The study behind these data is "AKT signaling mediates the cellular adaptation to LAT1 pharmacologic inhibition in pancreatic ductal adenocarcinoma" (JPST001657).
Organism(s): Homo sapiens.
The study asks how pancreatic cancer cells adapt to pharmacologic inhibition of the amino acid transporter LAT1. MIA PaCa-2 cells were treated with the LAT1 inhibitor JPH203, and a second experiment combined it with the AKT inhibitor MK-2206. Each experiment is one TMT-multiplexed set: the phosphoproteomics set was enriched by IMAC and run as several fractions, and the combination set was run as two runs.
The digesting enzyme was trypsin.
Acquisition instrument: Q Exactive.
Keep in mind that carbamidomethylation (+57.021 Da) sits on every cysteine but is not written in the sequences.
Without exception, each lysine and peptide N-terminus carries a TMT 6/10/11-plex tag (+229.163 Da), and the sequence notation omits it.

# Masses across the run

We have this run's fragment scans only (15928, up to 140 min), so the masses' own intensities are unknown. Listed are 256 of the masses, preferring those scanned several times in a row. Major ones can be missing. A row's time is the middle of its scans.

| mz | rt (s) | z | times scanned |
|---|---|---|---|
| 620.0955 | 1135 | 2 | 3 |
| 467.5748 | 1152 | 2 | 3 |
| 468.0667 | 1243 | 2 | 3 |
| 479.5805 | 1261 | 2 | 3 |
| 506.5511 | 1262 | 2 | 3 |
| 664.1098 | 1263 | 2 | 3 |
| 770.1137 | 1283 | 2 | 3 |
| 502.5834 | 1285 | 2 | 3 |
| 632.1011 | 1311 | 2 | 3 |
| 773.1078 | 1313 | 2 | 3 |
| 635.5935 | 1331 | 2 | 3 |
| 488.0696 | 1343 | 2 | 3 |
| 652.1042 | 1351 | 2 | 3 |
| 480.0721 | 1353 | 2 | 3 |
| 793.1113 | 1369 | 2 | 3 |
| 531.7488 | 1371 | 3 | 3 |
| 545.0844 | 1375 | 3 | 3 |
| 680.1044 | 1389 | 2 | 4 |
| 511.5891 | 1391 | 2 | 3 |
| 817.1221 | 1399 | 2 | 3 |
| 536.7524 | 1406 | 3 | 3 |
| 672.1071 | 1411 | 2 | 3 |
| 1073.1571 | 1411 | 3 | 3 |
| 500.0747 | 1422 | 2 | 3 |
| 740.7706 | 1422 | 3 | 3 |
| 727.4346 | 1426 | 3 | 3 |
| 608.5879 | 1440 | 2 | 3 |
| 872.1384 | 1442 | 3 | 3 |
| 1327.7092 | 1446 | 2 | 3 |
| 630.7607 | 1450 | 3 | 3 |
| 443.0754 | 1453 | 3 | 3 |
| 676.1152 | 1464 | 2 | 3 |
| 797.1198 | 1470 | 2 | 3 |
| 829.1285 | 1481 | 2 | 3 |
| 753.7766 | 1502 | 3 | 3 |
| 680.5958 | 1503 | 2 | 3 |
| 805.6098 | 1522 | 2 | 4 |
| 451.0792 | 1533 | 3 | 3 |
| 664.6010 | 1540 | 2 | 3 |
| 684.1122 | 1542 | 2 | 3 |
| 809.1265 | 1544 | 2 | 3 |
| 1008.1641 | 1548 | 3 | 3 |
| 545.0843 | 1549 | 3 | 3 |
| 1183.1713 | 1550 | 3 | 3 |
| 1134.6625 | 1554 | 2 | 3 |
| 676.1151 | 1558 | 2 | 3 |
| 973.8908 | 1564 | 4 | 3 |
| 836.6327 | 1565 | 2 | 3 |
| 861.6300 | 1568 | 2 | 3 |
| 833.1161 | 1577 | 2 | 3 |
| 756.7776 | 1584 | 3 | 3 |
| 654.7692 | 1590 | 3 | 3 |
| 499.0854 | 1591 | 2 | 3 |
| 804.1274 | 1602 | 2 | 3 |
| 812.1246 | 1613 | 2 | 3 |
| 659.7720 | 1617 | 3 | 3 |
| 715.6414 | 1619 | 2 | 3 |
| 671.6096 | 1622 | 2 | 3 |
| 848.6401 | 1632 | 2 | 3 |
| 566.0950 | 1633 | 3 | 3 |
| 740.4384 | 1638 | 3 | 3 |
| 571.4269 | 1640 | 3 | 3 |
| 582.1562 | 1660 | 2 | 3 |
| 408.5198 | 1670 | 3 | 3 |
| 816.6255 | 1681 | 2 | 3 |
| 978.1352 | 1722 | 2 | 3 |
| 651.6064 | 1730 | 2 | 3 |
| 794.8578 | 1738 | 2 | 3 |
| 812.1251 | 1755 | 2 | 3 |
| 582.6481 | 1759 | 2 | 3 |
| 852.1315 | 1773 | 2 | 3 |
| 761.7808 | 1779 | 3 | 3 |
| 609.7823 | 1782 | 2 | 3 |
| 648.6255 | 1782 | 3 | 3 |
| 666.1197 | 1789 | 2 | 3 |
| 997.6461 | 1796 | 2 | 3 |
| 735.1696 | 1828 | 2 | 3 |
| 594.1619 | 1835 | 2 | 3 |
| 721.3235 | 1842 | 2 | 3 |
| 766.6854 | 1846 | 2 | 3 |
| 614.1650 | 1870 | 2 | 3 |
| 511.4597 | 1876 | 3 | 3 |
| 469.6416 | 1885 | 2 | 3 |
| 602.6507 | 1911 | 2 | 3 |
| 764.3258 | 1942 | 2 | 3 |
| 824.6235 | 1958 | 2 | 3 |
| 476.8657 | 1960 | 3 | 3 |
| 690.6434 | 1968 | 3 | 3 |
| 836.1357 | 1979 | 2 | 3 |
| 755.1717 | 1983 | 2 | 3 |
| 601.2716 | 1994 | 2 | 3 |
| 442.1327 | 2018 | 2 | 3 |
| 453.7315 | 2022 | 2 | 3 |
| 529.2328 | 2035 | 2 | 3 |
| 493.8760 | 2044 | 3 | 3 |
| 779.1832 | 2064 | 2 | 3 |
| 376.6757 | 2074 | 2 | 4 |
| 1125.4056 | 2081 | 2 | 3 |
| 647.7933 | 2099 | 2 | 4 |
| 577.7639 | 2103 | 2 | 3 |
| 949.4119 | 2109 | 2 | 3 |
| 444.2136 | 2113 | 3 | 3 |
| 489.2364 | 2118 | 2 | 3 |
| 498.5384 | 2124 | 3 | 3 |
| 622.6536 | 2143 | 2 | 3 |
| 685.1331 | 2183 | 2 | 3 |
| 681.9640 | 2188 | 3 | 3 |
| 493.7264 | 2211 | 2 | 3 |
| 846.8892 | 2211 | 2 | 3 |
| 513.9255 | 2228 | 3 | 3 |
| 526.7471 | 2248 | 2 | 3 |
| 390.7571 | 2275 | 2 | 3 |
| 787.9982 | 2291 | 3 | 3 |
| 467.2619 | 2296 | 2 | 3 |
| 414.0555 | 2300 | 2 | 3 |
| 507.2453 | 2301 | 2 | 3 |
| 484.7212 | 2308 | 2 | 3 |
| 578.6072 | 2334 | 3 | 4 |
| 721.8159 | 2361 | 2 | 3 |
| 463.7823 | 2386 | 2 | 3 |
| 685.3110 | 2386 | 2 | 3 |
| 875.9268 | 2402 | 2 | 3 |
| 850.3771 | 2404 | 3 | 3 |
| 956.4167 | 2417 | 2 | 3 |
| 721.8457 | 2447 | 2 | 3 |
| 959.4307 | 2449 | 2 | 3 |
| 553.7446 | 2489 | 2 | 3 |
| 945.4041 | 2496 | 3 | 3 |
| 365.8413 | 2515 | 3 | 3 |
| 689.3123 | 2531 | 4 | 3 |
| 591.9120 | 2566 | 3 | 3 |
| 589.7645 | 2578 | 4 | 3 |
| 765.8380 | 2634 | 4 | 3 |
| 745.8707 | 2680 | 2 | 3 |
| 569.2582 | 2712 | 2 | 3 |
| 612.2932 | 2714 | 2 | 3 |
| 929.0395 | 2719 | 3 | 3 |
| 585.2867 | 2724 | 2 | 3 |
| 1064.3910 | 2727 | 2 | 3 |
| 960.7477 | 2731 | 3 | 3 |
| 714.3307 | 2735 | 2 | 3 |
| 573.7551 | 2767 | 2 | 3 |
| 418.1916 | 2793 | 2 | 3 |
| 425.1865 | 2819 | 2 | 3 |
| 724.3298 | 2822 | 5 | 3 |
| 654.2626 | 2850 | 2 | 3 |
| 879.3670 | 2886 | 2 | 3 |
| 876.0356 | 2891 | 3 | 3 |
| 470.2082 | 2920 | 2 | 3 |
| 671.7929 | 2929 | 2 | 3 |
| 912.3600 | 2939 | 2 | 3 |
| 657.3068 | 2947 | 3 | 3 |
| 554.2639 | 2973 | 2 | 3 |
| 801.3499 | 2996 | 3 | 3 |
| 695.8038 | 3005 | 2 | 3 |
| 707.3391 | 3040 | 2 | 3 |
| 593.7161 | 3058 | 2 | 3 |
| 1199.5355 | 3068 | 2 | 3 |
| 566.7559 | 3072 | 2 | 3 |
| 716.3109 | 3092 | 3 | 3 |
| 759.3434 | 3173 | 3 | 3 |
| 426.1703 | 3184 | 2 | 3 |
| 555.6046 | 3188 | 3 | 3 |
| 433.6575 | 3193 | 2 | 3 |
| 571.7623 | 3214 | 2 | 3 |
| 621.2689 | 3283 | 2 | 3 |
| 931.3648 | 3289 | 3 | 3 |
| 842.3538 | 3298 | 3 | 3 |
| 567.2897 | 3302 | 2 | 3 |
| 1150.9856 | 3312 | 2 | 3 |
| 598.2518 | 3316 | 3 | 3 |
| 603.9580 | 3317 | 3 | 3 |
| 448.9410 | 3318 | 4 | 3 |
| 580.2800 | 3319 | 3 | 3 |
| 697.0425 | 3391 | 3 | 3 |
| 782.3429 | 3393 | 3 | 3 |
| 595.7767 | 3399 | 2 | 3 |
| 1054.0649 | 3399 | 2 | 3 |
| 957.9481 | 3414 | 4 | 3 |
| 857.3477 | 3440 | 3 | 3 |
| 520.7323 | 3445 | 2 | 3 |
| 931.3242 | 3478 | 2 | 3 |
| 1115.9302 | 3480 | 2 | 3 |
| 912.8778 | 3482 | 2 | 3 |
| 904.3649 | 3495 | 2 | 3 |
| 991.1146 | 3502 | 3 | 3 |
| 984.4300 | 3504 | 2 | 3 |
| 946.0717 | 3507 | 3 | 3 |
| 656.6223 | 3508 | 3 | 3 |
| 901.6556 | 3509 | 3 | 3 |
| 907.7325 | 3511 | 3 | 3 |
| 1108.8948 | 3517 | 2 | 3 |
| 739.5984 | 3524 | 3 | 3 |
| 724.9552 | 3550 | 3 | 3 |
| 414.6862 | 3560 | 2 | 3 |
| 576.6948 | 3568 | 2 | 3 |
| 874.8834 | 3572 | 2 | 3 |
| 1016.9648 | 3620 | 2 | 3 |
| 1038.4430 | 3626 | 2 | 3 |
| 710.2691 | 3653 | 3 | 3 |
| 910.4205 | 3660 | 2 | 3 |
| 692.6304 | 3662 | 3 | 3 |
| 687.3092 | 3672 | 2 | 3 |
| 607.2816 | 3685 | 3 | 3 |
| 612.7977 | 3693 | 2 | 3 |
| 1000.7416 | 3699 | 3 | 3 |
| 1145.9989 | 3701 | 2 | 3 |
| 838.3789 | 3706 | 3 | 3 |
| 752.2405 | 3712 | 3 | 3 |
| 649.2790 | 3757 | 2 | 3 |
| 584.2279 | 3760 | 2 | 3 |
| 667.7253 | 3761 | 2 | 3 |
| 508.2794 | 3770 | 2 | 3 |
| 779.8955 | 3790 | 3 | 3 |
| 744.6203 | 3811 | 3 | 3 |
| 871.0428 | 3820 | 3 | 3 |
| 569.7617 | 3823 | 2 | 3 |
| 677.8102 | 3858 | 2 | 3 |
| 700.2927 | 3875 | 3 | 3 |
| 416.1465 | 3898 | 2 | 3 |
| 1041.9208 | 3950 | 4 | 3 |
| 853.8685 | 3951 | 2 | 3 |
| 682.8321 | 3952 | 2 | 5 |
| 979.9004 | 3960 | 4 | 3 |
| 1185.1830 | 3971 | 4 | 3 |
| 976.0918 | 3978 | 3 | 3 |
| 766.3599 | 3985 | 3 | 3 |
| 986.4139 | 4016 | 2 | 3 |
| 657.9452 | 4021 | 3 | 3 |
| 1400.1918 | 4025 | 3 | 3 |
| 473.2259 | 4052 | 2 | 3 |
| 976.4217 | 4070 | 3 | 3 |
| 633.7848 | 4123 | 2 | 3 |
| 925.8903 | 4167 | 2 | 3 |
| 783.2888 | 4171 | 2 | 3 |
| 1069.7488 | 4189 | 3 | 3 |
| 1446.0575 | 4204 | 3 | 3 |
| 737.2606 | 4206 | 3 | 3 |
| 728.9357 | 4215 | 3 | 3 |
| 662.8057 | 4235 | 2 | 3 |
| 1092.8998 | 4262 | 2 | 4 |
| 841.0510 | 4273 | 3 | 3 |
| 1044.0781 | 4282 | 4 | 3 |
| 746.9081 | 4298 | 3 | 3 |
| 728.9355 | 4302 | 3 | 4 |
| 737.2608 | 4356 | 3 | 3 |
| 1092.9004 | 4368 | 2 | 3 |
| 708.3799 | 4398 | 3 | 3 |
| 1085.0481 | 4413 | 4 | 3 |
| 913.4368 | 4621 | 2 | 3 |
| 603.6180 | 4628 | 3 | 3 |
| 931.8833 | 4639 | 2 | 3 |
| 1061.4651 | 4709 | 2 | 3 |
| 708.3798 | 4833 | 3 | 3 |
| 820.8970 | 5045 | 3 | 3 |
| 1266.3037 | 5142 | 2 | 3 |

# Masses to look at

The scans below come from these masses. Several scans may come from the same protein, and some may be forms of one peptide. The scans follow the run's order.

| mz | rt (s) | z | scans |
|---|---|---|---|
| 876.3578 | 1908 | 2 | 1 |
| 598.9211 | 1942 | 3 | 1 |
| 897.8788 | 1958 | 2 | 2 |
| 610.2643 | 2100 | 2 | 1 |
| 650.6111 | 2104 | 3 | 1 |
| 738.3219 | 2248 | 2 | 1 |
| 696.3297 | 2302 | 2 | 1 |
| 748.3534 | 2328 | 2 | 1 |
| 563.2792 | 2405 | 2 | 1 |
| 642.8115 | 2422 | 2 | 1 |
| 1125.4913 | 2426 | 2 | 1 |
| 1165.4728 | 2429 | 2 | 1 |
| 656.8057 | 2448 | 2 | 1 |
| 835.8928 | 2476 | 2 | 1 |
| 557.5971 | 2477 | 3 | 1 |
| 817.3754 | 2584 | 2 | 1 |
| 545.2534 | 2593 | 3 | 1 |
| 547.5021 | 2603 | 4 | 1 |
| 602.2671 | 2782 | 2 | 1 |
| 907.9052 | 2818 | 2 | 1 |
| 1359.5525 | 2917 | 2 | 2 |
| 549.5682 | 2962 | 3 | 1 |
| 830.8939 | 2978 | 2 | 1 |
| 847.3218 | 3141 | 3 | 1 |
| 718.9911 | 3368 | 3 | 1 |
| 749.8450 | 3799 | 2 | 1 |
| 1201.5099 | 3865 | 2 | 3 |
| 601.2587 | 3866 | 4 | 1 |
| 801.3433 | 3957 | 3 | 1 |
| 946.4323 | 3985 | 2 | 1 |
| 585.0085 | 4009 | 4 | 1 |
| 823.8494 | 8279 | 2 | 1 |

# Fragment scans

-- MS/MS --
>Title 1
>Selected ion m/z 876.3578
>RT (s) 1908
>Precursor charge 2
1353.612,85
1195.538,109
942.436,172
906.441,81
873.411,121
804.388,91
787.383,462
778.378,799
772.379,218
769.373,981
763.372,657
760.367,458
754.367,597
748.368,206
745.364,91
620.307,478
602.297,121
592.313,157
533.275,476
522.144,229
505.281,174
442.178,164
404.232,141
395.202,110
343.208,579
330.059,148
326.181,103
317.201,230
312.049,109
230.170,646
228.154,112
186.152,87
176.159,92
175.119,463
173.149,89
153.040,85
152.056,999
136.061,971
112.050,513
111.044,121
Best candidate: SSESPSSS[+79.9663]PSS[+79.9663]PAR, toss-up, 40%; alternatively SSESPSS[+79.9663]SPSS[+79.9663]PAR, long shot, 20%; alternatively SSESPSS[+79.9663]S[+79.9663]PSSPAR, long shot, 10%; alternatively SSESPSSSPS[+79.9663]S[+79.9663]PAR, long shot, 10%
Protein: Protein DOP1B (DOP1B, Q9Y3R5), if the peptide is right
What each peak is, assuming the first:
* 175.119 = y1
* 343.208 = y3
* 317.201 = b1
* 404.232 = b2
* 533.275 = b3
* 620.307 = b4
* 804.388 = b6
* 326.181 = y3-NH3
* 602.297 = b4-H2O
* 873.411 = b7-H2O
* 505.281 = a3
* 592.313 = a4
* 230.170 = intact tag

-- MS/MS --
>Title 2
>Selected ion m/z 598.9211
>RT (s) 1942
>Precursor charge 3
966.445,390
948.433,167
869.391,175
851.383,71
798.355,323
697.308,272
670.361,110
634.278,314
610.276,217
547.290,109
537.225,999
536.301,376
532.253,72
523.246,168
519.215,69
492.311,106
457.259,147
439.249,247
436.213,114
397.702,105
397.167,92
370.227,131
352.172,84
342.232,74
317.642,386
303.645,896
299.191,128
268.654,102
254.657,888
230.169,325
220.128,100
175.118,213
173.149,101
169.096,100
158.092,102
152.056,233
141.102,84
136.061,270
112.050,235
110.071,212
Best candidate: S[+79.9663]AS[+79.9663]PPPATSSSSSSR, near certain, 99%
Protein: Splicing factor, arginine/serine-rich 19 (SCAF1, Q9H7N4)
What each peak is:
* 175.118 = y1
* 436.213 = y4
* 523.246 = y5
* 610.276 = y6
* 697.308 = y7
* 798.355 = y8
* 869.391 = y9
* 966.445 = y10
* 532.253 = y11 2+
* 397.167 = b1
* 158.092 = y1-NH3
* 851.383 = y9-H2O
* 948.433 = y10-H2O
* 370.227 = b2-H3PO4
* 537.225 = b3-H3PO4
* 634.278 = b4-H3PO4
* 141.102 = internal PA-CO
* 169.096 = internal PA
* 230.169 = intact tag

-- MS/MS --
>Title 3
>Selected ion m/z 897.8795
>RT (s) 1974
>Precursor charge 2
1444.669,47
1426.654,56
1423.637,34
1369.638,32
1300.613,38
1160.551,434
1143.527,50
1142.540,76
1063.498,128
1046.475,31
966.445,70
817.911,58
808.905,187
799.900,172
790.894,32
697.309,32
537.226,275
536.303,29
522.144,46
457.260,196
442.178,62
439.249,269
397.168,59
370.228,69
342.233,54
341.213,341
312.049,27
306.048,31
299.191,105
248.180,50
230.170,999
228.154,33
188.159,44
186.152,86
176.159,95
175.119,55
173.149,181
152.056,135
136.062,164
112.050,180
The same neutral mass as scan 2, at another charge. The peaks in common include scan 2's b1, y1, y7 and y10.
Best candidate: S[+79.9663]AS[+79.9663]PPPATSSSSSSR, near certain, 99%
Protein: Splicing factor, arginine/serine-rich 19 (SCAF1, Q9H7N4)
What each peak is:
* 175.119 = y1
* 697.309 = y7
* 966.445 = y10
* 1063.498 = y11
* 1160.551 = y12
* 397.168 = b1
* 1046.475 = y11-NH3
* 1142.540 = y12-H2O
* 1143.527 = y12-NH3
* 1300.613 = y14-H3PO4
* 370.228 = b2-H3PO4
* 537.226 = b3-H3PO4
* 230.170 = intact tag

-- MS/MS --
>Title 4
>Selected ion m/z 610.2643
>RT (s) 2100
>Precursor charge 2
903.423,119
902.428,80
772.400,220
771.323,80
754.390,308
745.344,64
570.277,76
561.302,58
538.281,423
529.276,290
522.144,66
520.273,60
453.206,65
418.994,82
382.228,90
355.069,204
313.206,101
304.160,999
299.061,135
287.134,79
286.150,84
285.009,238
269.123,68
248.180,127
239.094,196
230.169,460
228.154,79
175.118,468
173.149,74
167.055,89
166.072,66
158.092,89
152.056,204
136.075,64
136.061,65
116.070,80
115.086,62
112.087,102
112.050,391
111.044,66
Best candidate: M[+15.9949]SVS[+79.9663]ADER, toss-up, 50%; alternatively M[+15.9949]S[+79.9663]VSADER, long shot, 35%
Protein: Zinc finger and BTB domain-containing protein 1 (ZBTB1, Q9Y2K1)
What each peak is, assuming the first:
* 175.118 = y1
* 304.160 = y2
* 158.092 = y1-NH3
* 286.150 = y2-H2O
* 287.134 = y2-NH3
* 745.344 = y7-H3PO4
* 112.087 = R-NH3 immonium
* 230.169 = intact tag

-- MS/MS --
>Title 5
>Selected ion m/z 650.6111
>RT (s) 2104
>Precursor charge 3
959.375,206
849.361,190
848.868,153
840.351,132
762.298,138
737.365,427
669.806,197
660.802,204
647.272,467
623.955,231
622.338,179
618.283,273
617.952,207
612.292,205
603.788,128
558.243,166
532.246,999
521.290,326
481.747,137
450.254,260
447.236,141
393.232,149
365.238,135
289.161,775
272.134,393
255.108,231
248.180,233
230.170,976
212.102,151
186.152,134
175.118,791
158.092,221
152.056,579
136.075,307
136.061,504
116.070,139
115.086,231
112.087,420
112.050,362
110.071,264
Best candidate: YGATDRS[+79.9663]QDDGGENR, near certain, 99%
Protein: RNA-binding protein 10 (RBM10, P98175)
What each peak is:
* 175.118 = y1
* 289.161 = y2
* 532.246 = y5
* 647.272 = y6
* 762.298 = y7
* 393.232 = b1
* 450.254 = b2
* 521.290 = b3
* 622.338 = b4
* 737.365 = b5
* 447.236 = b6 2+
* 158.092 = y1-NH3
* 272.134 = y2-NH3
* 959.375 = y9-H3PO4
* 558.243 = y10-H3PO4 2+
* 481.747 = b7-H3PO4 2+
* 660.802 = b10-H3PO4 2+
* 365.238 = a1
* 617.952 = p-H3PO4 3+
* 112.087 = R-NH3 immonium
* 136.075 = Y immonium
* 230.170 = intact tag
* 618.283 = p-H3PO4 3+ isotope

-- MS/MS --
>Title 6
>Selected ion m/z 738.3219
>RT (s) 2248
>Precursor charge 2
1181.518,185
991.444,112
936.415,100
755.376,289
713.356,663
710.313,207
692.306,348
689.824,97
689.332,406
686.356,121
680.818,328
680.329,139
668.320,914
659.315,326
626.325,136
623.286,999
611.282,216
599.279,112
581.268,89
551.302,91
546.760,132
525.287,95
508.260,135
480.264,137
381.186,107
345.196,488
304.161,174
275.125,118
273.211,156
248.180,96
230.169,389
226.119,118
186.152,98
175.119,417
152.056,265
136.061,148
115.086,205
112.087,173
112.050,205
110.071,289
Best candidate: DYDS[+79.9663]PERER, near certain, 99%
Protein: RNA-binding protein 5 (RBM5, P52756)
What each peak is:
* 175.119 = y1
* 304.161 = y2
* 686.356 = y5
* 345.196 = b1
* 508.260 = b2
* 623.286 = b3
* 755.376 = y6-H3PO4
* 692.306 = b4-H3PO4
* 480.264 = a2
* 689.332 = p-H3PO4 2+
* 112.087 = R-NH3 immonium
* 230.169 = intact tag

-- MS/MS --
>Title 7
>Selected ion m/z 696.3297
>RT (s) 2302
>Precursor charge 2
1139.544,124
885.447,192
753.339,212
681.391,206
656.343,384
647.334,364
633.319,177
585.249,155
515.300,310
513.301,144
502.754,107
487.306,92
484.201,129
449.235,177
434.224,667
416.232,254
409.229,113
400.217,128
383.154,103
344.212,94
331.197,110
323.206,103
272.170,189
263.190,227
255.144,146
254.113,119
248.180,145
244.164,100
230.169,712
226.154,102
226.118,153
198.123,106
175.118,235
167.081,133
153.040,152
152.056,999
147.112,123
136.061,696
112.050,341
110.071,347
Best candidate: NES[+79.9663]LTEHPR, likely, 75%; alternatively NESLT[+79.9663]EHPR, long shot, 25%
Protein: Protein SCAF11 (SCAF11, Q99590)
What each peak is, assuming the first:
* 175.118 = y1
* 272.170 = y2
* 409.229 = y3
* 344.212 = b1
* 753.339 = b4
* 255.144 = y2-NH3
* 885.447 = b6-H3PO4
* 647.334 = p-H3PO4 2+
* 110.071 = H immonium
* 230.169 = intact tag

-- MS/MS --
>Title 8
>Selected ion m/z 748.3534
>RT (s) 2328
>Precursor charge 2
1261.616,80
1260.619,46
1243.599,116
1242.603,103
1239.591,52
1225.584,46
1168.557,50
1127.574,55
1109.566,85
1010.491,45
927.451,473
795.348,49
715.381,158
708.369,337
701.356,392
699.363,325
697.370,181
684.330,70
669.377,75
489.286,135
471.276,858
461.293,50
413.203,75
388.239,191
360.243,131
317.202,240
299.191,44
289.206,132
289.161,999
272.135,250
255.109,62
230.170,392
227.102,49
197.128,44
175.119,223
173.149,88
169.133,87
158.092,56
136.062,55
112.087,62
Best candidate: SAT[+79.9663]PEPVTDNR, near certain, 99%
Protein: Regulation of nuclear pre-mRNA domain-containing protein 2 (RPRD2, Q5VT52)
What each peak is:
* 175.119 = y1
* 289.161 = y2
* 701.356 = y6
* 927.451 = y8
* 317.202 = b1
* 388.239 = b2
* 795.348 = b5
* 158.092 = y1-NH3
* 272.135 = y2-NH3
* 684.330 = y6-NH3
* 1010.491 = y9-H3PO4
* 471.276 = b3-H3PO4
* 697.370 = b5-H3PO4
* 1109.566 = b9-H3PO4
* 289.206 = a1
* 360.243 = a2
* 699.363 = p-H3PO4 2+
* 169.133 = internal PV-CO
* 197.128 = internal PV
* 227.102 = internal PE
* 413.203 = internal PVTD
* 112.087 = R-NH3 immonium
* 230.170 = intact tag

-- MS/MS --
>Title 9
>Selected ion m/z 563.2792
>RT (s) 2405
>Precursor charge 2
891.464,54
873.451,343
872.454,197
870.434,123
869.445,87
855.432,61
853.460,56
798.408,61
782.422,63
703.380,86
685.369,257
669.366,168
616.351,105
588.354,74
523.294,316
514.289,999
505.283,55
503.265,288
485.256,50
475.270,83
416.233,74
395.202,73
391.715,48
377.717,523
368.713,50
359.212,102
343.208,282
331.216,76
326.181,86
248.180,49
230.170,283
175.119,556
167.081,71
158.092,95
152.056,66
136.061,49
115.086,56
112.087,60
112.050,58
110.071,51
Best candidate: EGSLS[+79.9663]PAR, near certain, 99%
Protein: F-box only protein 42 (FBXO42, Q6P3S6)
What each peak is:
* 175.119 = y1
* 343.208 = y3
* 359.212 = b1
* 416.233 = b2
* 503.265 = b3
* 616.351 = b4
* 158.092 = y1-NH3
* 326.181 = y3-NH3
* 669.366 = y7-H3PO4
* 485.256 = b3-H2O
* 685.369 = b5-H3PO4
* 782.422 = b6-H3PO4
* 853.460 = b7-H3PO4
* 331.216 = a1
* 475.270 = a3
* 588.354 = a4
* 514.289 = p-H3PO4 2+
* 112.087 = R-NH3 immonium
* 230.170 = intact tag

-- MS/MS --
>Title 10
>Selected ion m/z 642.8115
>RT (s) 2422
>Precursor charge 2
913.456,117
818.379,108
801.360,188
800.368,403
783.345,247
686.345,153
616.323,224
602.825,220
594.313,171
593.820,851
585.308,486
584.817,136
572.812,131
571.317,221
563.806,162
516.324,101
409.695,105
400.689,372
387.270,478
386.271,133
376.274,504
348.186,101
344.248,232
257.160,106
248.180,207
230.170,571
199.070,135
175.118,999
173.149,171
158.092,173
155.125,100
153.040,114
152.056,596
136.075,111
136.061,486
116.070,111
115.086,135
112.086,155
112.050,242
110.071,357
Best candidate: RDDS[+79.9663]DLVR, near certain, 99%
Protein: Sister chromatid cohesion protein PDS5 homolog B (PDS5B, Q9NTI5)
What each peak is:
* 175.118 = y1
* 387.270 = y3
* 386.271 = b1
* 616.323 = b3
* 158.092 = y1-NH3
* 257.160 = y2-NH3
* 571.317 = y5-H3PO4
* 686.345 = y6-H3PO4
* 801.360 = y7-H3PO4
* 800.368 = b5-H3PO4
* 400.689 = b5-H3PO4 2+
* 913.456 = b6-H3PO4
* 593.820 = p-H3PO4 2+
* 112.086 = R-NH3 immonium
* 230.170 = intact tag

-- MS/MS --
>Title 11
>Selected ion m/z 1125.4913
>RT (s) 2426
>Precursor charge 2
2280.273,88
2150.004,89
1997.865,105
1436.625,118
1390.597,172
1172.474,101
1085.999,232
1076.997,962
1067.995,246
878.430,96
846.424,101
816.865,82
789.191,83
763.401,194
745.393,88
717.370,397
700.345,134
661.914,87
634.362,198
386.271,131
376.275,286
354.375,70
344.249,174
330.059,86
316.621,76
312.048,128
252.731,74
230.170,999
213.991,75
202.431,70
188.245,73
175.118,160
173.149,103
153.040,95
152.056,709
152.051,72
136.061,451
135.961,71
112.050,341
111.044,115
Best candidate: RSEDES[+79.9663]ETEDEEEK, likely, 65%; alternatively RSEDESET[+79.9663]EDEEEK, long shot, 35%
Protein: DNA replication licensing factor MCM3 (MCM3, P25205)
What each peak is, assuming the first:
* 376.275 = y1
* 634.362 = y3
* 763.401 = y4
* 878.430 = y5
* 386.271 = b1
* 717.370 = b4
* 745.393 = y4-H2O
* 700.345 = b4-NH3
* 230.170 = intact tag

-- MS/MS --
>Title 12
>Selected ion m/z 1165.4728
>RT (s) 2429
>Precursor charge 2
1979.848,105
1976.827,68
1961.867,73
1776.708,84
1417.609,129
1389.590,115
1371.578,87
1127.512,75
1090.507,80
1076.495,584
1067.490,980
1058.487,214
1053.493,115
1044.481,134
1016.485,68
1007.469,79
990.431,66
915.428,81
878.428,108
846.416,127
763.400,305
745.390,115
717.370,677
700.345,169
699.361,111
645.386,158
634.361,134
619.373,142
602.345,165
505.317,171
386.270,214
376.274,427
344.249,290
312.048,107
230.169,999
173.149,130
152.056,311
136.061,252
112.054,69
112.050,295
Best candidate: RSEDES[+79.9663]ET[+79.9663]EDEEEK, near certain, 99%
Protein: DNA replication licensing factor MCM3 (MCM3, P25205)
What each peak is:
* 376.274 = y1
* 505.317 = y2
* 634.361 = y3
* 763.400 = y4
* 878.428 = y5
* 1007.469 = y6
* 386.270 = b1
* 602.345 = b3
* 717.370 = b4
* 846.416 = b5
* 745.390 = y4-H2O
* 1090.507 = y7-H3PO4
* 699.361 = b4-H2O
* 700.345 = b4-NH3
* 915.428 = b6-H3PO4
* 1044.481 = b7-H3PO4
* 230.169 = intact tag

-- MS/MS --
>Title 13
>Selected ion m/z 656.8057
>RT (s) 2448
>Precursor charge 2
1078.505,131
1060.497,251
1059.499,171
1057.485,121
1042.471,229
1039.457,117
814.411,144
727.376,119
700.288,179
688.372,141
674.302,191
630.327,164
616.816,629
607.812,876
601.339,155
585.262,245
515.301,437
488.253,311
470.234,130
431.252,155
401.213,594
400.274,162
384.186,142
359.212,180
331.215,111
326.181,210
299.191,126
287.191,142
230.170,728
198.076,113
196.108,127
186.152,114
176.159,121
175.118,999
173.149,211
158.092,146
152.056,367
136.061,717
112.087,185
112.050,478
Best candidate: EEISGS[+79.9663]PER, near certain, 99%
Protein: GON-4-like protein (GON4L, Q3T8J9)
What each peak is:
* 175.118 = y1
* 401.213 = y3
* 359.212 = b1
* 488.253 = b2
* 601.339 = b3
* 688.372 = b4
* 158.092 = y1-NH3
* 384.186 = y3-NH3
* 470.234 = y4-H3PO4
* 727.376 = b5-H2O
* 814.411 = b6-H3PO4
* 331.215 = a1
* 607.812 = p-H3PO4 2+
* 112.087 = R-NH3 immonium
* 230.170 = intact tag

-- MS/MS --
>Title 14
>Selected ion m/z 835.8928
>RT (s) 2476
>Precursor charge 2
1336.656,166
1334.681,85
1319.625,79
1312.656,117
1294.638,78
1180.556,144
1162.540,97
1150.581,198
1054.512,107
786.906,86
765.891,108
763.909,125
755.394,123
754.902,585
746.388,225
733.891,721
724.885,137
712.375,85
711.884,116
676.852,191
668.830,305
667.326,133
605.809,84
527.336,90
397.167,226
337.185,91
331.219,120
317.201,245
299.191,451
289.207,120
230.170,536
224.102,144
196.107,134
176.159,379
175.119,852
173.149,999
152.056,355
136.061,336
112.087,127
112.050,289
Best candidate: S[+79.9663]PLAQM[+15.9949]EEERR, very likely, 90%
Protein: Septin-7 (SEPTIN7, Q16181)
What each peak is:
* 175.119 = y1
* 331.219 = y2
* 397.167 = b1
* 786.906 = p-H3PO4 2+
* 112.087 = R-NH3 immonium
* 230.170 = intact tag

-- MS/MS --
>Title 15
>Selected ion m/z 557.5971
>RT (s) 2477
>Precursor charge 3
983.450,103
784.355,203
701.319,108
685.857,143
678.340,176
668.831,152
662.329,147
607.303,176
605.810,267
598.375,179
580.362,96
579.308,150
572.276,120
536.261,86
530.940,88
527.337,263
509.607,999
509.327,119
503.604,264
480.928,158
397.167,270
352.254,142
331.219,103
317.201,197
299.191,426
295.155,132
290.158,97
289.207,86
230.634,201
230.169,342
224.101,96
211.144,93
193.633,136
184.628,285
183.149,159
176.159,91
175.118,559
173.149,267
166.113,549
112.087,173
Same neutral mass as scan 14, in a different charge state and at about the same time. The peaks in common include scan 14's b1, y1 and y2.
Best candidate: S[+79.9663]PLAQM[+15.9949]EEERR, near certain, 99%
Protein: Septin-7 (SEPTIN7, Q16181)
What each peak is:
* 175.118 = y1
* 331.219 = y2
* 166.113 = y2 2+
* 230.634 = y3 2+
* 295.155 = y4 2+
* 397.167 = b1
* 607.303 = b3
* 678.340 = b4
* 572.276 = y4-NH3
* 701.319 = y5-NH3
* 509.327 = b3-H3PO4
* 580.362 = b4-H3PO4
* 579.308 = a3
* 536.261 = p-CH4SO 3+
* 112.087 = R-NH3 immonium
* 230.169 = intact tag

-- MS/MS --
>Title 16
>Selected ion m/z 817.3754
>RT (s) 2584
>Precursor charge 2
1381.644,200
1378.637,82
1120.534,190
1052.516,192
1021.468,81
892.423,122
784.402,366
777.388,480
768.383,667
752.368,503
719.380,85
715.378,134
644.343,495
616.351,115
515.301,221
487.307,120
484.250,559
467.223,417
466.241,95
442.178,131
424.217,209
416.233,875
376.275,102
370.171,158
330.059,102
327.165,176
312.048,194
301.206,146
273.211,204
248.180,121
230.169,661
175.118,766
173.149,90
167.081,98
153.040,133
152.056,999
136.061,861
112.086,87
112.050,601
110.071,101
Best candidate: ADVEAS[+79.9663]PGNPPDR, near certain, 99%
Protein: Transmembrane protein 51 (TMEM51, Q9NW97)
What each peak is:
* 175.118 = y1
* 484.250 = y4
* 752.368 = y7
* 301.206 = b1
* 416.233 = b2
* 515.301 = b3
* 644.343 = b4
* 715.378 = b5
* 370.171 = y3-NH3
* 466.241 = y4-H2O
* 467.223 = y4-NH3
* 892.423 = y9-H3PO4
* 1021.468 = y10-H3PO4
* 1120.534 = y11-H3PO4
* 784.402 = b6-H3PO4
* 1052.516 = b9-H3PO4
* 273.211 = a1
* 487.307 = a3
* 616.351 = a4
* 768.383 = p-H3PO4 2+
* 112.086 = R-NH3 immonium
* 230.169 = intact tag

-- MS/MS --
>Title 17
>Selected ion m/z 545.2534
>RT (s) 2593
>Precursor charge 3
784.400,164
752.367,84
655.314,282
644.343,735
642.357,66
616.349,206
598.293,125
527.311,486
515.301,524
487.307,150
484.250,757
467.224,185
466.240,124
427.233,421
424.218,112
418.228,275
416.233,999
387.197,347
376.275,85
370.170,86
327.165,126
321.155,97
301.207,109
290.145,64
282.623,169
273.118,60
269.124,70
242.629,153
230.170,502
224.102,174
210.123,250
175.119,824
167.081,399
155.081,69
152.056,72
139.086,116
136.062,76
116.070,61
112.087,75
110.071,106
The same neutral mass as scan 16, in a different charge state and at about the same time. Shared peaks include that scan's b1, b2, b3, b4, y1, y4 and y7.
Best candidate: ADVEAS[+79.9663]PGNPPDR, near certain, 99%
Protein: Transmembrane protein 51 (TMEM51, Q9NW97)
What each peak is:
* 175.119 = y1
* 290.145 = y2
* 387.197 = y3
* 484.250 = y4
* 242.629 = y4 2+
* 598.293 = y5
* 655.314 = y6
* 752.367 = y7
* 301.207 = b1
* 416.233 = b2
* 515.301 = b3
* 644.343 = b4
* 273.118 = y2-NH3
* 370.170 = y3-NH3
* 466.240 = y4-H2O
* 467.224 = y4-NH3
* 784.400 = b6-H3PO4
* 487.307 = a3
* 616.349 = a4
* 155.081 = internal PG
* 269.124 = internal PGN
* 112.087 = R-NH3 immonium
* 230.170 = intact tag

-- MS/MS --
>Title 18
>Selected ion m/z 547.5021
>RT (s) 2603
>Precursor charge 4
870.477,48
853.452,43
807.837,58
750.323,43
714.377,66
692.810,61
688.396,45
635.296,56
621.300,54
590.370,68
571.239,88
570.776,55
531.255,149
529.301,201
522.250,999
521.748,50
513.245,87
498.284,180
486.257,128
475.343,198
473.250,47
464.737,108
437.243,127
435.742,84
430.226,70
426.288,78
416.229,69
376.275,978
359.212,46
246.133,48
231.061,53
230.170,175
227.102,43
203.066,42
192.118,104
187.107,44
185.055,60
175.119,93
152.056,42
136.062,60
Best candidate: ESRQES[+79.9663]DPEDDDVK, very likely, 90%; alternatively ES[+79.9663]RQESDPEDDDVK, long shot, 5%
Protein: Pinin (PNN, Q9H307)
What each peak is, assuming the first:
* 376.275 = y1
* 475.343 = y2
* 590.370 = y3
* 359.212 = b1
* 430.226 = b5 2+
* 571.239 = b7 2+
* 464.737 = b6-H3PO4 2+
* 522.250 = b7-H3PO4 2+
* 570.776 = b8-H3PO4 2+
* 635.296 = b9-H3PO4 2+
* 692.810 = b10-H3PO4 2+
* 750.323 = b11-H3PO4 2+
* 807.837 = b12-H3PO4 2+
* 203.066 = internal DD-CO
* 227.102 = internal PE
* 231.061 = internal DD
* 230.170 = intact tag

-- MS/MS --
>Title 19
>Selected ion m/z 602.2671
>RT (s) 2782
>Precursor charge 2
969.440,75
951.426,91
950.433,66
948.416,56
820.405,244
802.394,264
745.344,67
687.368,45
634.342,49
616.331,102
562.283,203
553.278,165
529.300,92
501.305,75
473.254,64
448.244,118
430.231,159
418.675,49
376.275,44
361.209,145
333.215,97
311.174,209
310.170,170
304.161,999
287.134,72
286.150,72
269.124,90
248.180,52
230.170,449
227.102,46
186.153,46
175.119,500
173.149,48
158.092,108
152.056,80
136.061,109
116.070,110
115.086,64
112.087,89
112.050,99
Best candidate: MS[+79.9663]VSADER, toss-up, 50%; alternatively MSVS[+79.9663]ADER, toss-up, 50%
Protein: Zinc finger and BTB domain-containing protein 1 (ZBTB1, Q9Y2K1)
What each peak is, assuming the first:
* 175.119 = y1
* 304.161 = y2
* 361.209 = b1
* 158.092 = y1-NH3
* 286.150 = y2-H2O
* 287.134 = y2-NH3
* 745.344 = y7-H3PO4
* 430.231 = b2-H3PO4
* 529.300 = b3-H3PO4
* 616.331 = b4-H3PO4
* 687.368 = b5-H3PO4
* 802.394 = b6-H3PO4
* 333.215 = a1
* 553.278 = p-H3PO4 2+
* 112.087 = R-NH3 immonium
* 230.170 = intact tag

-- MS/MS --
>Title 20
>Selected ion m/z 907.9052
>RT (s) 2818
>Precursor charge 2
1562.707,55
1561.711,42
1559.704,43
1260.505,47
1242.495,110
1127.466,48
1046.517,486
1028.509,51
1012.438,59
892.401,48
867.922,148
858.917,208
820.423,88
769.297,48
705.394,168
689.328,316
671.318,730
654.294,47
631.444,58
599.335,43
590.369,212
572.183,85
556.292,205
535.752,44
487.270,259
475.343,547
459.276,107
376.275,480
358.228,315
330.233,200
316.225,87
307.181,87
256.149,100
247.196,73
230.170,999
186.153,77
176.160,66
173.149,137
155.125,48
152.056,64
Compared with scan 18, the neutral mass is about 372.18 Da lighter. The peaks in common include that scan's y1, y2 and y3.
Best candidate: QES[+79.9663]DPEDDDVK, near certain, 99%
Protein: Pinin (PNN, Q9H307)
What each peak is:
* 376.275 = y1
* 475.343 = y2
* 590.369 = y3
* 705.394 = y4
* 820.423 = y5
* 1046.517 = y7
* 358.228 = b1
* 487.270 = b2
* 769.297 = b4
* 1028.509 = y7-H2O
* 556.292 = b3-H3PO4
* 671.318 = b4-H3PO4
* 1012.438 = b7-H3PO4
* 1127.466 = b8-H3PO4
* 1242.495 = b9-H3PO4
* 330.233 = a1
* 459.276 = a2
* 858.917 = p-H3PO4 2+
* 572.183 = internal PEDDD
* 230.170 = intact tag

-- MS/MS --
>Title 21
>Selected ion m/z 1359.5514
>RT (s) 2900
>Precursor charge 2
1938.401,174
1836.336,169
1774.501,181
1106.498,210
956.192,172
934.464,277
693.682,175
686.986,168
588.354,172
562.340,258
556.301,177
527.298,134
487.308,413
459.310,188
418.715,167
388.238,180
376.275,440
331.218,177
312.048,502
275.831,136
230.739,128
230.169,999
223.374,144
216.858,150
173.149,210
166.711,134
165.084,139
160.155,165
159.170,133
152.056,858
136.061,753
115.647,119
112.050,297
Best candidate: TGVTS[+79.9663]TS[+79.9663]DSEEEGDDQEGEK, long shot, 20%; alternatively TGVTS[+79.9663]TSDS[+79.9663]EEEGDDQEGEK, long shot, 20%; alternatively TGVTS[+79.9663]T[+79.9663]SDSEEEGDDQEGEK, long shot, 15%; alternatively TGVTSTS[+79.9663]DS[+79.9663]EEEGDDQEGEK, long shot, 10%
Protein: PC4 and SFRS1-interacting protein (PSIP1, O75475), if the peptide is right
What each peak is, assuming the first:
* 376.275 = y1
* 562.340 = y3
* 934.464 = y6
* 331.218 = b1
* 388.238 = b2
* 487.308 = b3
* 588.354 = b4
* 459.310 = a3
* 230.169 = intact tag

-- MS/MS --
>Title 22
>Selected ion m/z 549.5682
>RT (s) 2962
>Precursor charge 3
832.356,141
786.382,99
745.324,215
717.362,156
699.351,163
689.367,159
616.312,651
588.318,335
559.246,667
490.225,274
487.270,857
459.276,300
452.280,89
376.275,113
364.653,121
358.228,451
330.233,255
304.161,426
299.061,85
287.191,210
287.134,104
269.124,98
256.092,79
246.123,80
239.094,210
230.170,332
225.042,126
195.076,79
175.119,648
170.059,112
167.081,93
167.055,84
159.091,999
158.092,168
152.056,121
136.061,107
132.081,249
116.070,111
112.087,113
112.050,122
Best candidate: GAEETSWS[+79.9663]GEER, near certain, 99%
Protein: Splicing factor, arginine/serine-rich 19 (SCAF1, Q9H7N4)
What each peak is:
* 175.119 = y1
* 304.161 = y2
* 490.225 = y4
* 287.191 = b1
* 358.228 = b2
* 487.270 = b3
* 616.312 = b4
* 717.362 = b5
* 158.092 = y1-NH3
* 287.134 = y2-NH3
* 559.246 = y5-H3PO4
* 745.324 = y6-H3PO4
* 832.356 = y7-H3PO4
* 699.351 = b5-H2O
* 786.382 = b6-H2O
* 330.233 = a2
* 459.276 = a3
* 588.318 = a4
* 689.367 = a5
* 112.087 = R-NH3 immonium
* 159.091 = W immonium
* 230.170 = intact tag

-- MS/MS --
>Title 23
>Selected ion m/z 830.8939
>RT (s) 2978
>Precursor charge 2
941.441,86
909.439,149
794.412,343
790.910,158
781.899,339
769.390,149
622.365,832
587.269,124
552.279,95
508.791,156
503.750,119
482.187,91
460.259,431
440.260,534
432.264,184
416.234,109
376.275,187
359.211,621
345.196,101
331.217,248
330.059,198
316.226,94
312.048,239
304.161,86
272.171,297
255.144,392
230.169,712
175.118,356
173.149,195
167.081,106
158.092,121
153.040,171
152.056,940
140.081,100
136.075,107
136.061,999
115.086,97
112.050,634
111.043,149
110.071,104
Best candidate: no confident match

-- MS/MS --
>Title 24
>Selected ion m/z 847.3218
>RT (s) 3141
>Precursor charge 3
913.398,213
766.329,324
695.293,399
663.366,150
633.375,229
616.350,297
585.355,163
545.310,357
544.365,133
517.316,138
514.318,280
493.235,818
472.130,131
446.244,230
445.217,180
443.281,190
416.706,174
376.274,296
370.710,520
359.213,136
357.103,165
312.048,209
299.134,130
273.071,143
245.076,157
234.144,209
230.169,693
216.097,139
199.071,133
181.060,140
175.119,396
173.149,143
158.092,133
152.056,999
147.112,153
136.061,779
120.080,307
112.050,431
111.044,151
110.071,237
Best candidate: ESVAS[+79.9663]M[+15.9949]GADS[+79.9663]GDDFASDGSSSR, very likely, 90%
Protein: Golgin subfamily A member 1 (GOLGA1, Q92805)
What each peak is:
* 175.119 = y1
* 493.235 = y5
* 695.293 = y7
* 766.329 = y8
* 913.398 = y9
* 359.213 = b1
* 446.244 = b2
* 545.310 = b3
* 616.350 = b4
* 158.092 = y1-NH3
* 517.316 = a3
* 120.080 = F immonium
* 230.169 = intact tag

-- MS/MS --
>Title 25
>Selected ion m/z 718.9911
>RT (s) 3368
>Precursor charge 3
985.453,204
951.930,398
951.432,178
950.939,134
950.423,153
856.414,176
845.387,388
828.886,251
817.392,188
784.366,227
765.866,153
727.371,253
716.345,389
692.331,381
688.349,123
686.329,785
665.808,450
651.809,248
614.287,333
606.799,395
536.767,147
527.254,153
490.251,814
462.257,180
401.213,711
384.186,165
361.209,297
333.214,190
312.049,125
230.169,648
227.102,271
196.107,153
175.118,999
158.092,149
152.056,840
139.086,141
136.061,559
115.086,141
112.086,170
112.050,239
Best candidate: MEPEEAREEISGS[+79.9663]PER, near certain, 99%
Protein: GON-4-like protein (GON4L, Q3T8J9)
What each peak is:
* 175.118 = y1
* 401.213 = y3
* 361.209 = b1
* 490.251 = b2
* 716.345 = b4
* 845.387 = b5
* 536.767 = b7 2+
* 665.808 = b9 2+
* 765.866 = b11 2+
* 158.092 = y1-NH3
* 384.186 = y3-NH3
* 527.254 = y5-H3PO4
* 614.287 = y6-H3PO4
* 727.371 = y7-H3PO4
* 856.414 = y8-H3PO4
* 985.453 = y9-H3PO4
* 606.799 = y11-H3PO4 2+
* 784.366 = y14-H3PO4 2+
* 828.886 = b13-H3PO4 2+
* 333.214 = a1
* 462.257 = a2
* 688.349 = a4
* 817.392 = a5
* 686.329 = p-H3PO4 3+
* 227.102 = internal EP
* 112.086 = R-NH3 immonium
* 230.169 = intact tag

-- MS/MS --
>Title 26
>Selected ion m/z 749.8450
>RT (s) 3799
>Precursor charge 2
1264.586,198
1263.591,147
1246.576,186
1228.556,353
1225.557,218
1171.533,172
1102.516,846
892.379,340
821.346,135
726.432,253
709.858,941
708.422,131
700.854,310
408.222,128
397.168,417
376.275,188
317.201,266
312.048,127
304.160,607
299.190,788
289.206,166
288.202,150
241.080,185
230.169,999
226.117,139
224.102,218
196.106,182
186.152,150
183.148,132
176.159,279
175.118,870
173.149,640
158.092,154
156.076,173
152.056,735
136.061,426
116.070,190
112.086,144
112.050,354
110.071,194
Best candidate: S[+79.9663]PLAQMEEER, near certain, 99%
Protein: Septin-7 (SEPTIN7, Q16181)
What each peak is:
* 175.118 = y1
* 304.160 = y2
* 821.346 = y6
* 892.379 = y7
* 1102.516 = y9
* 397.168 = b1
* 158.092 = y1-NH3
* 708.422 = b5-H3PO4
* 700.854 = p-H3PO4 2+
* 112.086 = R-NH3 immonium
* 230.169 = intact tag

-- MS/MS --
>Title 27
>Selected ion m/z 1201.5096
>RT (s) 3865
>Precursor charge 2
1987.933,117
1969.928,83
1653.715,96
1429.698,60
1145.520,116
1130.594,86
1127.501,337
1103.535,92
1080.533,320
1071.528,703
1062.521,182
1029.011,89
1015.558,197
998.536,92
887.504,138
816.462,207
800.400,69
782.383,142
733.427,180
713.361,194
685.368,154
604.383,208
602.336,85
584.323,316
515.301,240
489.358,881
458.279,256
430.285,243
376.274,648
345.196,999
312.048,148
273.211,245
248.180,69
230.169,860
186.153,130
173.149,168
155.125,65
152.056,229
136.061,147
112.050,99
Best candidate: DIGSES[+79.9663]T[+79.9663]EDQAM[+15.9949]EDIK, very likely, 85%; alternatively DIGS[+79.9663]EST[+79.9663]EDQAM[+15.9949]EDIK, long shot, 10%
Protein: Alpha-S1-casein (CSN1S1, P02662, Bos taurus), a common contaminant
What each peak is, assuming the first:
* 376.274 = y1
* 489.358 = y2
* 604.383 = y3
* 733.427 = y4
* 345.196 = b1
* 458.279 = b2
* 515.301 = b3
* 602.336 = b4
* 816.462 = y5-CH4SO
* 887.504 = y6-CH4SO
* 1015.558 = y7-CH4SO
* 1062.521 = y7-NH3
* 584.323 = b4-H2O
* 713.361 = b5-H2O
* 800.400 = b6-H3PO4
* 430.285 = a2
* 230.169 = intact tag

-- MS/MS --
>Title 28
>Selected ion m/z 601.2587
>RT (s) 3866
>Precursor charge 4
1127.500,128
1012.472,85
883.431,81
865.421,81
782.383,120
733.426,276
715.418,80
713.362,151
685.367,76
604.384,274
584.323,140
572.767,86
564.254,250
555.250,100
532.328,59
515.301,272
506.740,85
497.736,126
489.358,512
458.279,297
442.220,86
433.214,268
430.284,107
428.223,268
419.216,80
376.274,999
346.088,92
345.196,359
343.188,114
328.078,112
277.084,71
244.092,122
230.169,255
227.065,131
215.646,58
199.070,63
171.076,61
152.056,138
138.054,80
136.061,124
Best candidate: DIGS[+79.9663]ES[+79.9663]TEDQAM[+15.9949]EDIK, toss-up, 45%; alternatively DIGS[+79.9663]EST[+79.9663]EDQAM[+15.9949]EDIK, toss-up, 40%; alternatively DIGSES[+79.9663]T[+79.9663]EDQAM[+15.9949]EDIK, long shot, 15%
Protein: Alpha-S1-casein (CSN1S1, P02662, Bos taurus), a common contaminant
What each peak is, assuming the first:
* 376.274 = y1
* 489.358 = y2
* 604.384 = y3
* 733.426 = y4
* 345.196 = b1
* 458.279 = b2
* 515.301 = b3
* 715.418 = y4-H2O
* 584.323 = b4-H3PO4
* 713.362 = b5-H3PO4
* 430.284 = a2
* 244.092 = internal DQ
* 277.084 = internal M[+15.9949]E
* 230.169 = intact tag

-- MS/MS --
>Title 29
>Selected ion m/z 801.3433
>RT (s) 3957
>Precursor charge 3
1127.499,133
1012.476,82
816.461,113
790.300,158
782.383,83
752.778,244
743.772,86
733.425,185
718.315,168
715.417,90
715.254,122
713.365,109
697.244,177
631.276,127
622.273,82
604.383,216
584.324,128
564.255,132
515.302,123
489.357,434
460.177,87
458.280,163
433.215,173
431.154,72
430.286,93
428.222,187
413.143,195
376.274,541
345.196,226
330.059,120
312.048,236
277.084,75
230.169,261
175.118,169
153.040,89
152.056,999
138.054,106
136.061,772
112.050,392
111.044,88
Best candidate: DIGS[+79.9663]ES[+79.9663]TEDQAM[+15.9949]EDIK, toss-up, 50%; alternatively DIGS[+79.9663]EST[+79.9663]EDQAM[+15.9949]EDIK, long shot, 35%; alternatively DIGSES[+79.9663]T[+79.9663]EDQAM[+15.9949]EDIK, long shot, 15%
Protein: Alpha-S1-casein (CSN1S1, P02662, Bos taurus), a common contaminant
What each peak is, assuming the first:
* 376.274 = y1
* 489.357 = y2
* 604.383 = y3
* 733.425 = y4
* 345.196 = b1
* 458.280 = b2
* 515.302 = b3
* 715.417 = y4-H2O
* 816.461 = y5-CH4SO
* 584.324 = b4-H3PO4
* 713.365 = b5-H3PO4
* 430.286 = a2
* 230.169 = intact tag

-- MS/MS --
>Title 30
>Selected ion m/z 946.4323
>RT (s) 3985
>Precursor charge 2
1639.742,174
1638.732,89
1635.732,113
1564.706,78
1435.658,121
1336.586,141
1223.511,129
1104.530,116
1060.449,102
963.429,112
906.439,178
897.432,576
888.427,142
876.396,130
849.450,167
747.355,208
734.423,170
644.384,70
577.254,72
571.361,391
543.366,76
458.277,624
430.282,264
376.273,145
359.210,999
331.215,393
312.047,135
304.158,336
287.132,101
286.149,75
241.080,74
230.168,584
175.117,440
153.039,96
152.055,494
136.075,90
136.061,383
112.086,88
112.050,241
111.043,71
Best candidate: EVLYDS[+79.9663]EGLSGEER, near certain, 99%
Protein: Splicing factor, arginine/serine-rich 19 (SCAF1, Q9H7N4)
What each peak is:
* 175.117 = y1
* 304.158 = y2
* 577.254 = y5
* 747.355 = y7
* 876.396 = y8
* 359.210 = b1
* 458.277 = b2
* 571.361 = b3
* 734.423 = b4
* 849.450 = b5
* 286.149 = y2-H2O
* 287.132 = y2-NH3
* 1060.449 = y10-H3PO4
* 1223.511 = y11-H3PO4
* 1336.586 = y12-H3PO4
* 1435.658 = y13-H3PO4
* 1104.530 = b8-H3PO4
* 331.215 = a1
* 430.282 = a2
* 543.366 = a3
* 897.432 = p-H3PO4 2+
* 112.086 = R-NH3 immonium
* 136.075 = Y immonium
* 230.168 = intact tag

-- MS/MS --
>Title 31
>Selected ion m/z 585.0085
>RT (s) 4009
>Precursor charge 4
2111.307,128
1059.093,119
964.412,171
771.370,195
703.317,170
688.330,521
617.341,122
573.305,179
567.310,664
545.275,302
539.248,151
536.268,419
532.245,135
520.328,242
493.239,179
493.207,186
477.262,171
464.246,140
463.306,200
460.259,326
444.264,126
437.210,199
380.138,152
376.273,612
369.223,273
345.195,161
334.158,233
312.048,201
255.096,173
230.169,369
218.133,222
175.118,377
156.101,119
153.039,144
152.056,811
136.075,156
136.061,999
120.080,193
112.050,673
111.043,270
Best candidate: DVEDM[+15.9949]ELS[+79.9663]DVEDDGSK, near certain, 98%
Protein: Regulation of nuclear pre-mRNA domain-containing protein 2 (RPRD2, Q5VT52)
What each peak is:
* 376.273 = y1
* 463.306 = y2
* 520.328 = y3
* 345.195 = b1
* 444.264 = b2
* 573.305 = b3
* 688.330 = b4
* 964.412 = b6
* 617.341 = y4-H2O
* 771.370 = b5-CH4SO
* 230.169 = intact tag

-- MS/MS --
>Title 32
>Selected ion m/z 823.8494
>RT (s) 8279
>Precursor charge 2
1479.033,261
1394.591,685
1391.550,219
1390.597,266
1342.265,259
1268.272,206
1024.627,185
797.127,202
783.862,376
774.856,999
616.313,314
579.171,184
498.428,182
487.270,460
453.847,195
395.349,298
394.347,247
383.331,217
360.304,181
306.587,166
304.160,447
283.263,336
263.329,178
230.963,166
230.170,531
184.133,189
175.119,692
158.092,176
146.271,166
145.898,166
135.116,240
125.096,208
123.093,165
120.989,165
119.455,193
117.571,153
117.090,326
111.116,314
Best candidate: GAEETS[+79.9663]WSGEER, toss-up, 40%; alternatively GAEET[+79.9663]SWSGEER, long shot, 35%; alternatively GAEETSWS[+79.9663]GEER, long shot, 15%
Protein: Splicing factor, arginine/serine-rich 19 (SCAF1, Q9H7N4)
What each peak is, assuming the first:
* 175.119 = y1
* 304.160 = y2
* 487.270 = b3
* 616.313 = b4
* 158.092 = y1-NH3
* 774.856 = p-H3PO4 2+
* 230.170 = intact tag

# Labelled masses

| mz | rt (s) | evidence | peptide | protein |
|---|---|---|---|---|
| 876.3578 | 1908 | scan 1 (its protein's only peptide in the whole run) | SSESPSSS[+79.9663]PSS[+79.9663]PAR (only a guess) | DOP1B, if the peptide is right (rests on one peptide) |
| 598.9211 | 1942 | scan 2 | S[+79.9663]AS[+79.9663]PPPATSSSSSSR | SCAF1 |
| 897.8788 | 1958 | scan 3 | S[+79.9663]AS[+79.9663]PPPATSSSSSSR | SCAF1 |
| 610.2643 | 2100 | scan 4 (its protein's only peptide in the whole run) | M[+15.9949]SVS[+79.9663]ADER (site uncertain) | ZBTB1 (rests on one peptide) |
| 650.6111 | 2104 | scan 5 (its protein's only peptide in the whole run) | YGATDRS[+79.9663]QDDGGENR | RBM10 (rests on one peptide) |
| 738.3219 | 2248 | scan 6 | DYDS[+79.9663]PERER | RBM5 |
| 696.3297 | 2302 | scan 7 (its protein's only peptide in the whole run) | NES[+79.9663]LTEHPR (site uncertain) | SCAF11 (rests on one peptide) |
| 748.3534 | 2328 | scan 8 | SAT[+79.9663]PEPVTDNR | RPRD2 |
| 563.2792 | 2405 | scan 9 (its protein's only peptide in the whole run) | EGSLS[+79.9663]PAR | FBXO42 (rests on one peptide) |
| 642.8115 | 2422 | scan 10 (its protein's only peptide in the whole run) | RDDS[+79.9663]DLVR | PDS5B (rests on one peptide) |
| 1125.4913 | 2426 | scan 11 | RSEDES[+79.9663]ETEDEEEK (site uncertain) | MCM3 |
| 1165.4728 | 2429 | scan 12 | RSEDES[+79.9663]ET[+79.9663]EDEEEK | MCM3 |
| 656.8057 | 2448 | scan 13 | EEISGS[+79.9663]PER | GON4L |
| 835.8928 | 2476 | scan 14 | S[+79.9663]PLAQM[+15.9949]EEERR | SEPTIN7 |
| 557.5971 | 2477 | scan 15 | S[+79.9663]PLAQM[+15.9949]EEERR | SEPTIN7 |
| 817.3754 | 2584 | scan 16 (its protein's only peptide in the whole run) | ADVEAS[+79.9663]PGNPPDR | TMEM51 (rests on one peptide) |
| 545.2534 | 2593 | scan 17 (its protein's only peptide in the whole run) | ADVEAS[+79.9663]PGNPPDR | TMEM51 (rests on one peptide) |
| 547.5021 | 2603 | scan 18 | ESRQES[+79.9663]DPEDDDVK (site uncertain) | PNN |
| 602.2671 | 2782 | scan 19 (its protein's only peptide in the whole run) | MS[+79.9663]VSADER (site uncertain) | ZBTB1 (rests on one peptide) |
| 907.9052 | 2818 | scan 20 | QES[+79.9663]DPEDDDVK | PNN |
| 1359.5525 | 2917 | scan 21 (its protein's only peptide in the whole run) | TGVTS[+79.9663]TS[+79.9663]DSEEEGDDQEGEK (only a guess) | PSIP1, if the peptide is right (rests on one peptide) |
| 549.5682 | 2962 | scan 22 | GAEETSWS[+79.9663]GEER | SCAF1 |
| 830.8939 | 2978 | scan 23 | unknown | - |
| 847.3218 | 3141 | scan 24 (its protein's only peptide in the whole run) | ESVAS[+79.9663]M[+15.9949]GADS[+79.9663]GDDFASDGSSSR | GOLGA1 (rests on one peptide) |
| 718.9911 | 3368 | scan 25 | MEPEEAREEISGS[+79.9663]PER | GON4L |
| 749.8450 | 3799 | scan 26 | S[+79.9663]PLAQMEEER | SEPTIN7 |
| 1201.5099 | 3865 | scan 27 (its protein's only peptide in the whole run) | DIGSES[+79.9663]T[+79.9663]EDQAM[+15.9949]EDIK (site uncertain) | CSN1S1 of Bos taurus, a contaminant (rests on one peptide) |
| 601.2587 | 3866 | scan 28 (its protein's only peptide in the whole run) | DIGS[+79.9663]ES[+79.9663]TEDQAM[+15.9949]EDIK (site uncertain) | CSN1S1 of Bos taurus, a contaminant (rests on one peptide) |
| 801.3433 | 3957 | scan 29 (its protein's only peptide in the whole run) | DIGS[+79.9663]ES[+79.9663]TEDQAM[+15.9949]EDIK (site uncertain) | CSN1S1 of Bos taurus, a contaminant (rests on one peptide) |
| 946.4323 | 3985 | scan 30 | EVLYDS[+79.9663]EGLSGEER | SCAF1 |
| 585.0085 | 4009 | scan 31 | DVEDM[+15.9949]ELS[+79.9663]DVEDDGSK | RPRD2 |
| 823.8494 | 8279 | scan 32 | GAEETS[+79.9663]WSGEER (site uncertain) | SCAF1 |

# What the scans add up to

- Scans 2, 3, 22, 30 and 32: 3 peptides of Splicing factor, arginine/serine-rich 19 (SCAF1, Q9H7N4). These scans cover residues 612-626, 729-742 and 958-969 of its 1312 residues.
- Scans 8 and 31: 2 peptides of Regulation of nuclear pre-mRNA domain-containing protein 2 (RPRD2, Q5VT52). These scans cover residues 356-382 of its 1461 residues.
- Scans 13 and 25: 2 peptides of GON-4-like protein (GON4L, Q3T8J9). These scans cover residues 1327-1342 of its 2241 residues.
- Scans 14, 15 and 26: 2 peptides of Septin-7 (SEPTIN7, Q16181). These scans cover residues 334-344 of its 437 residues.
- Scans 18 and 20: 2 peptides of Pinin (PNN, Q9H307). These scans cover residues 95-108 of its 717 residues.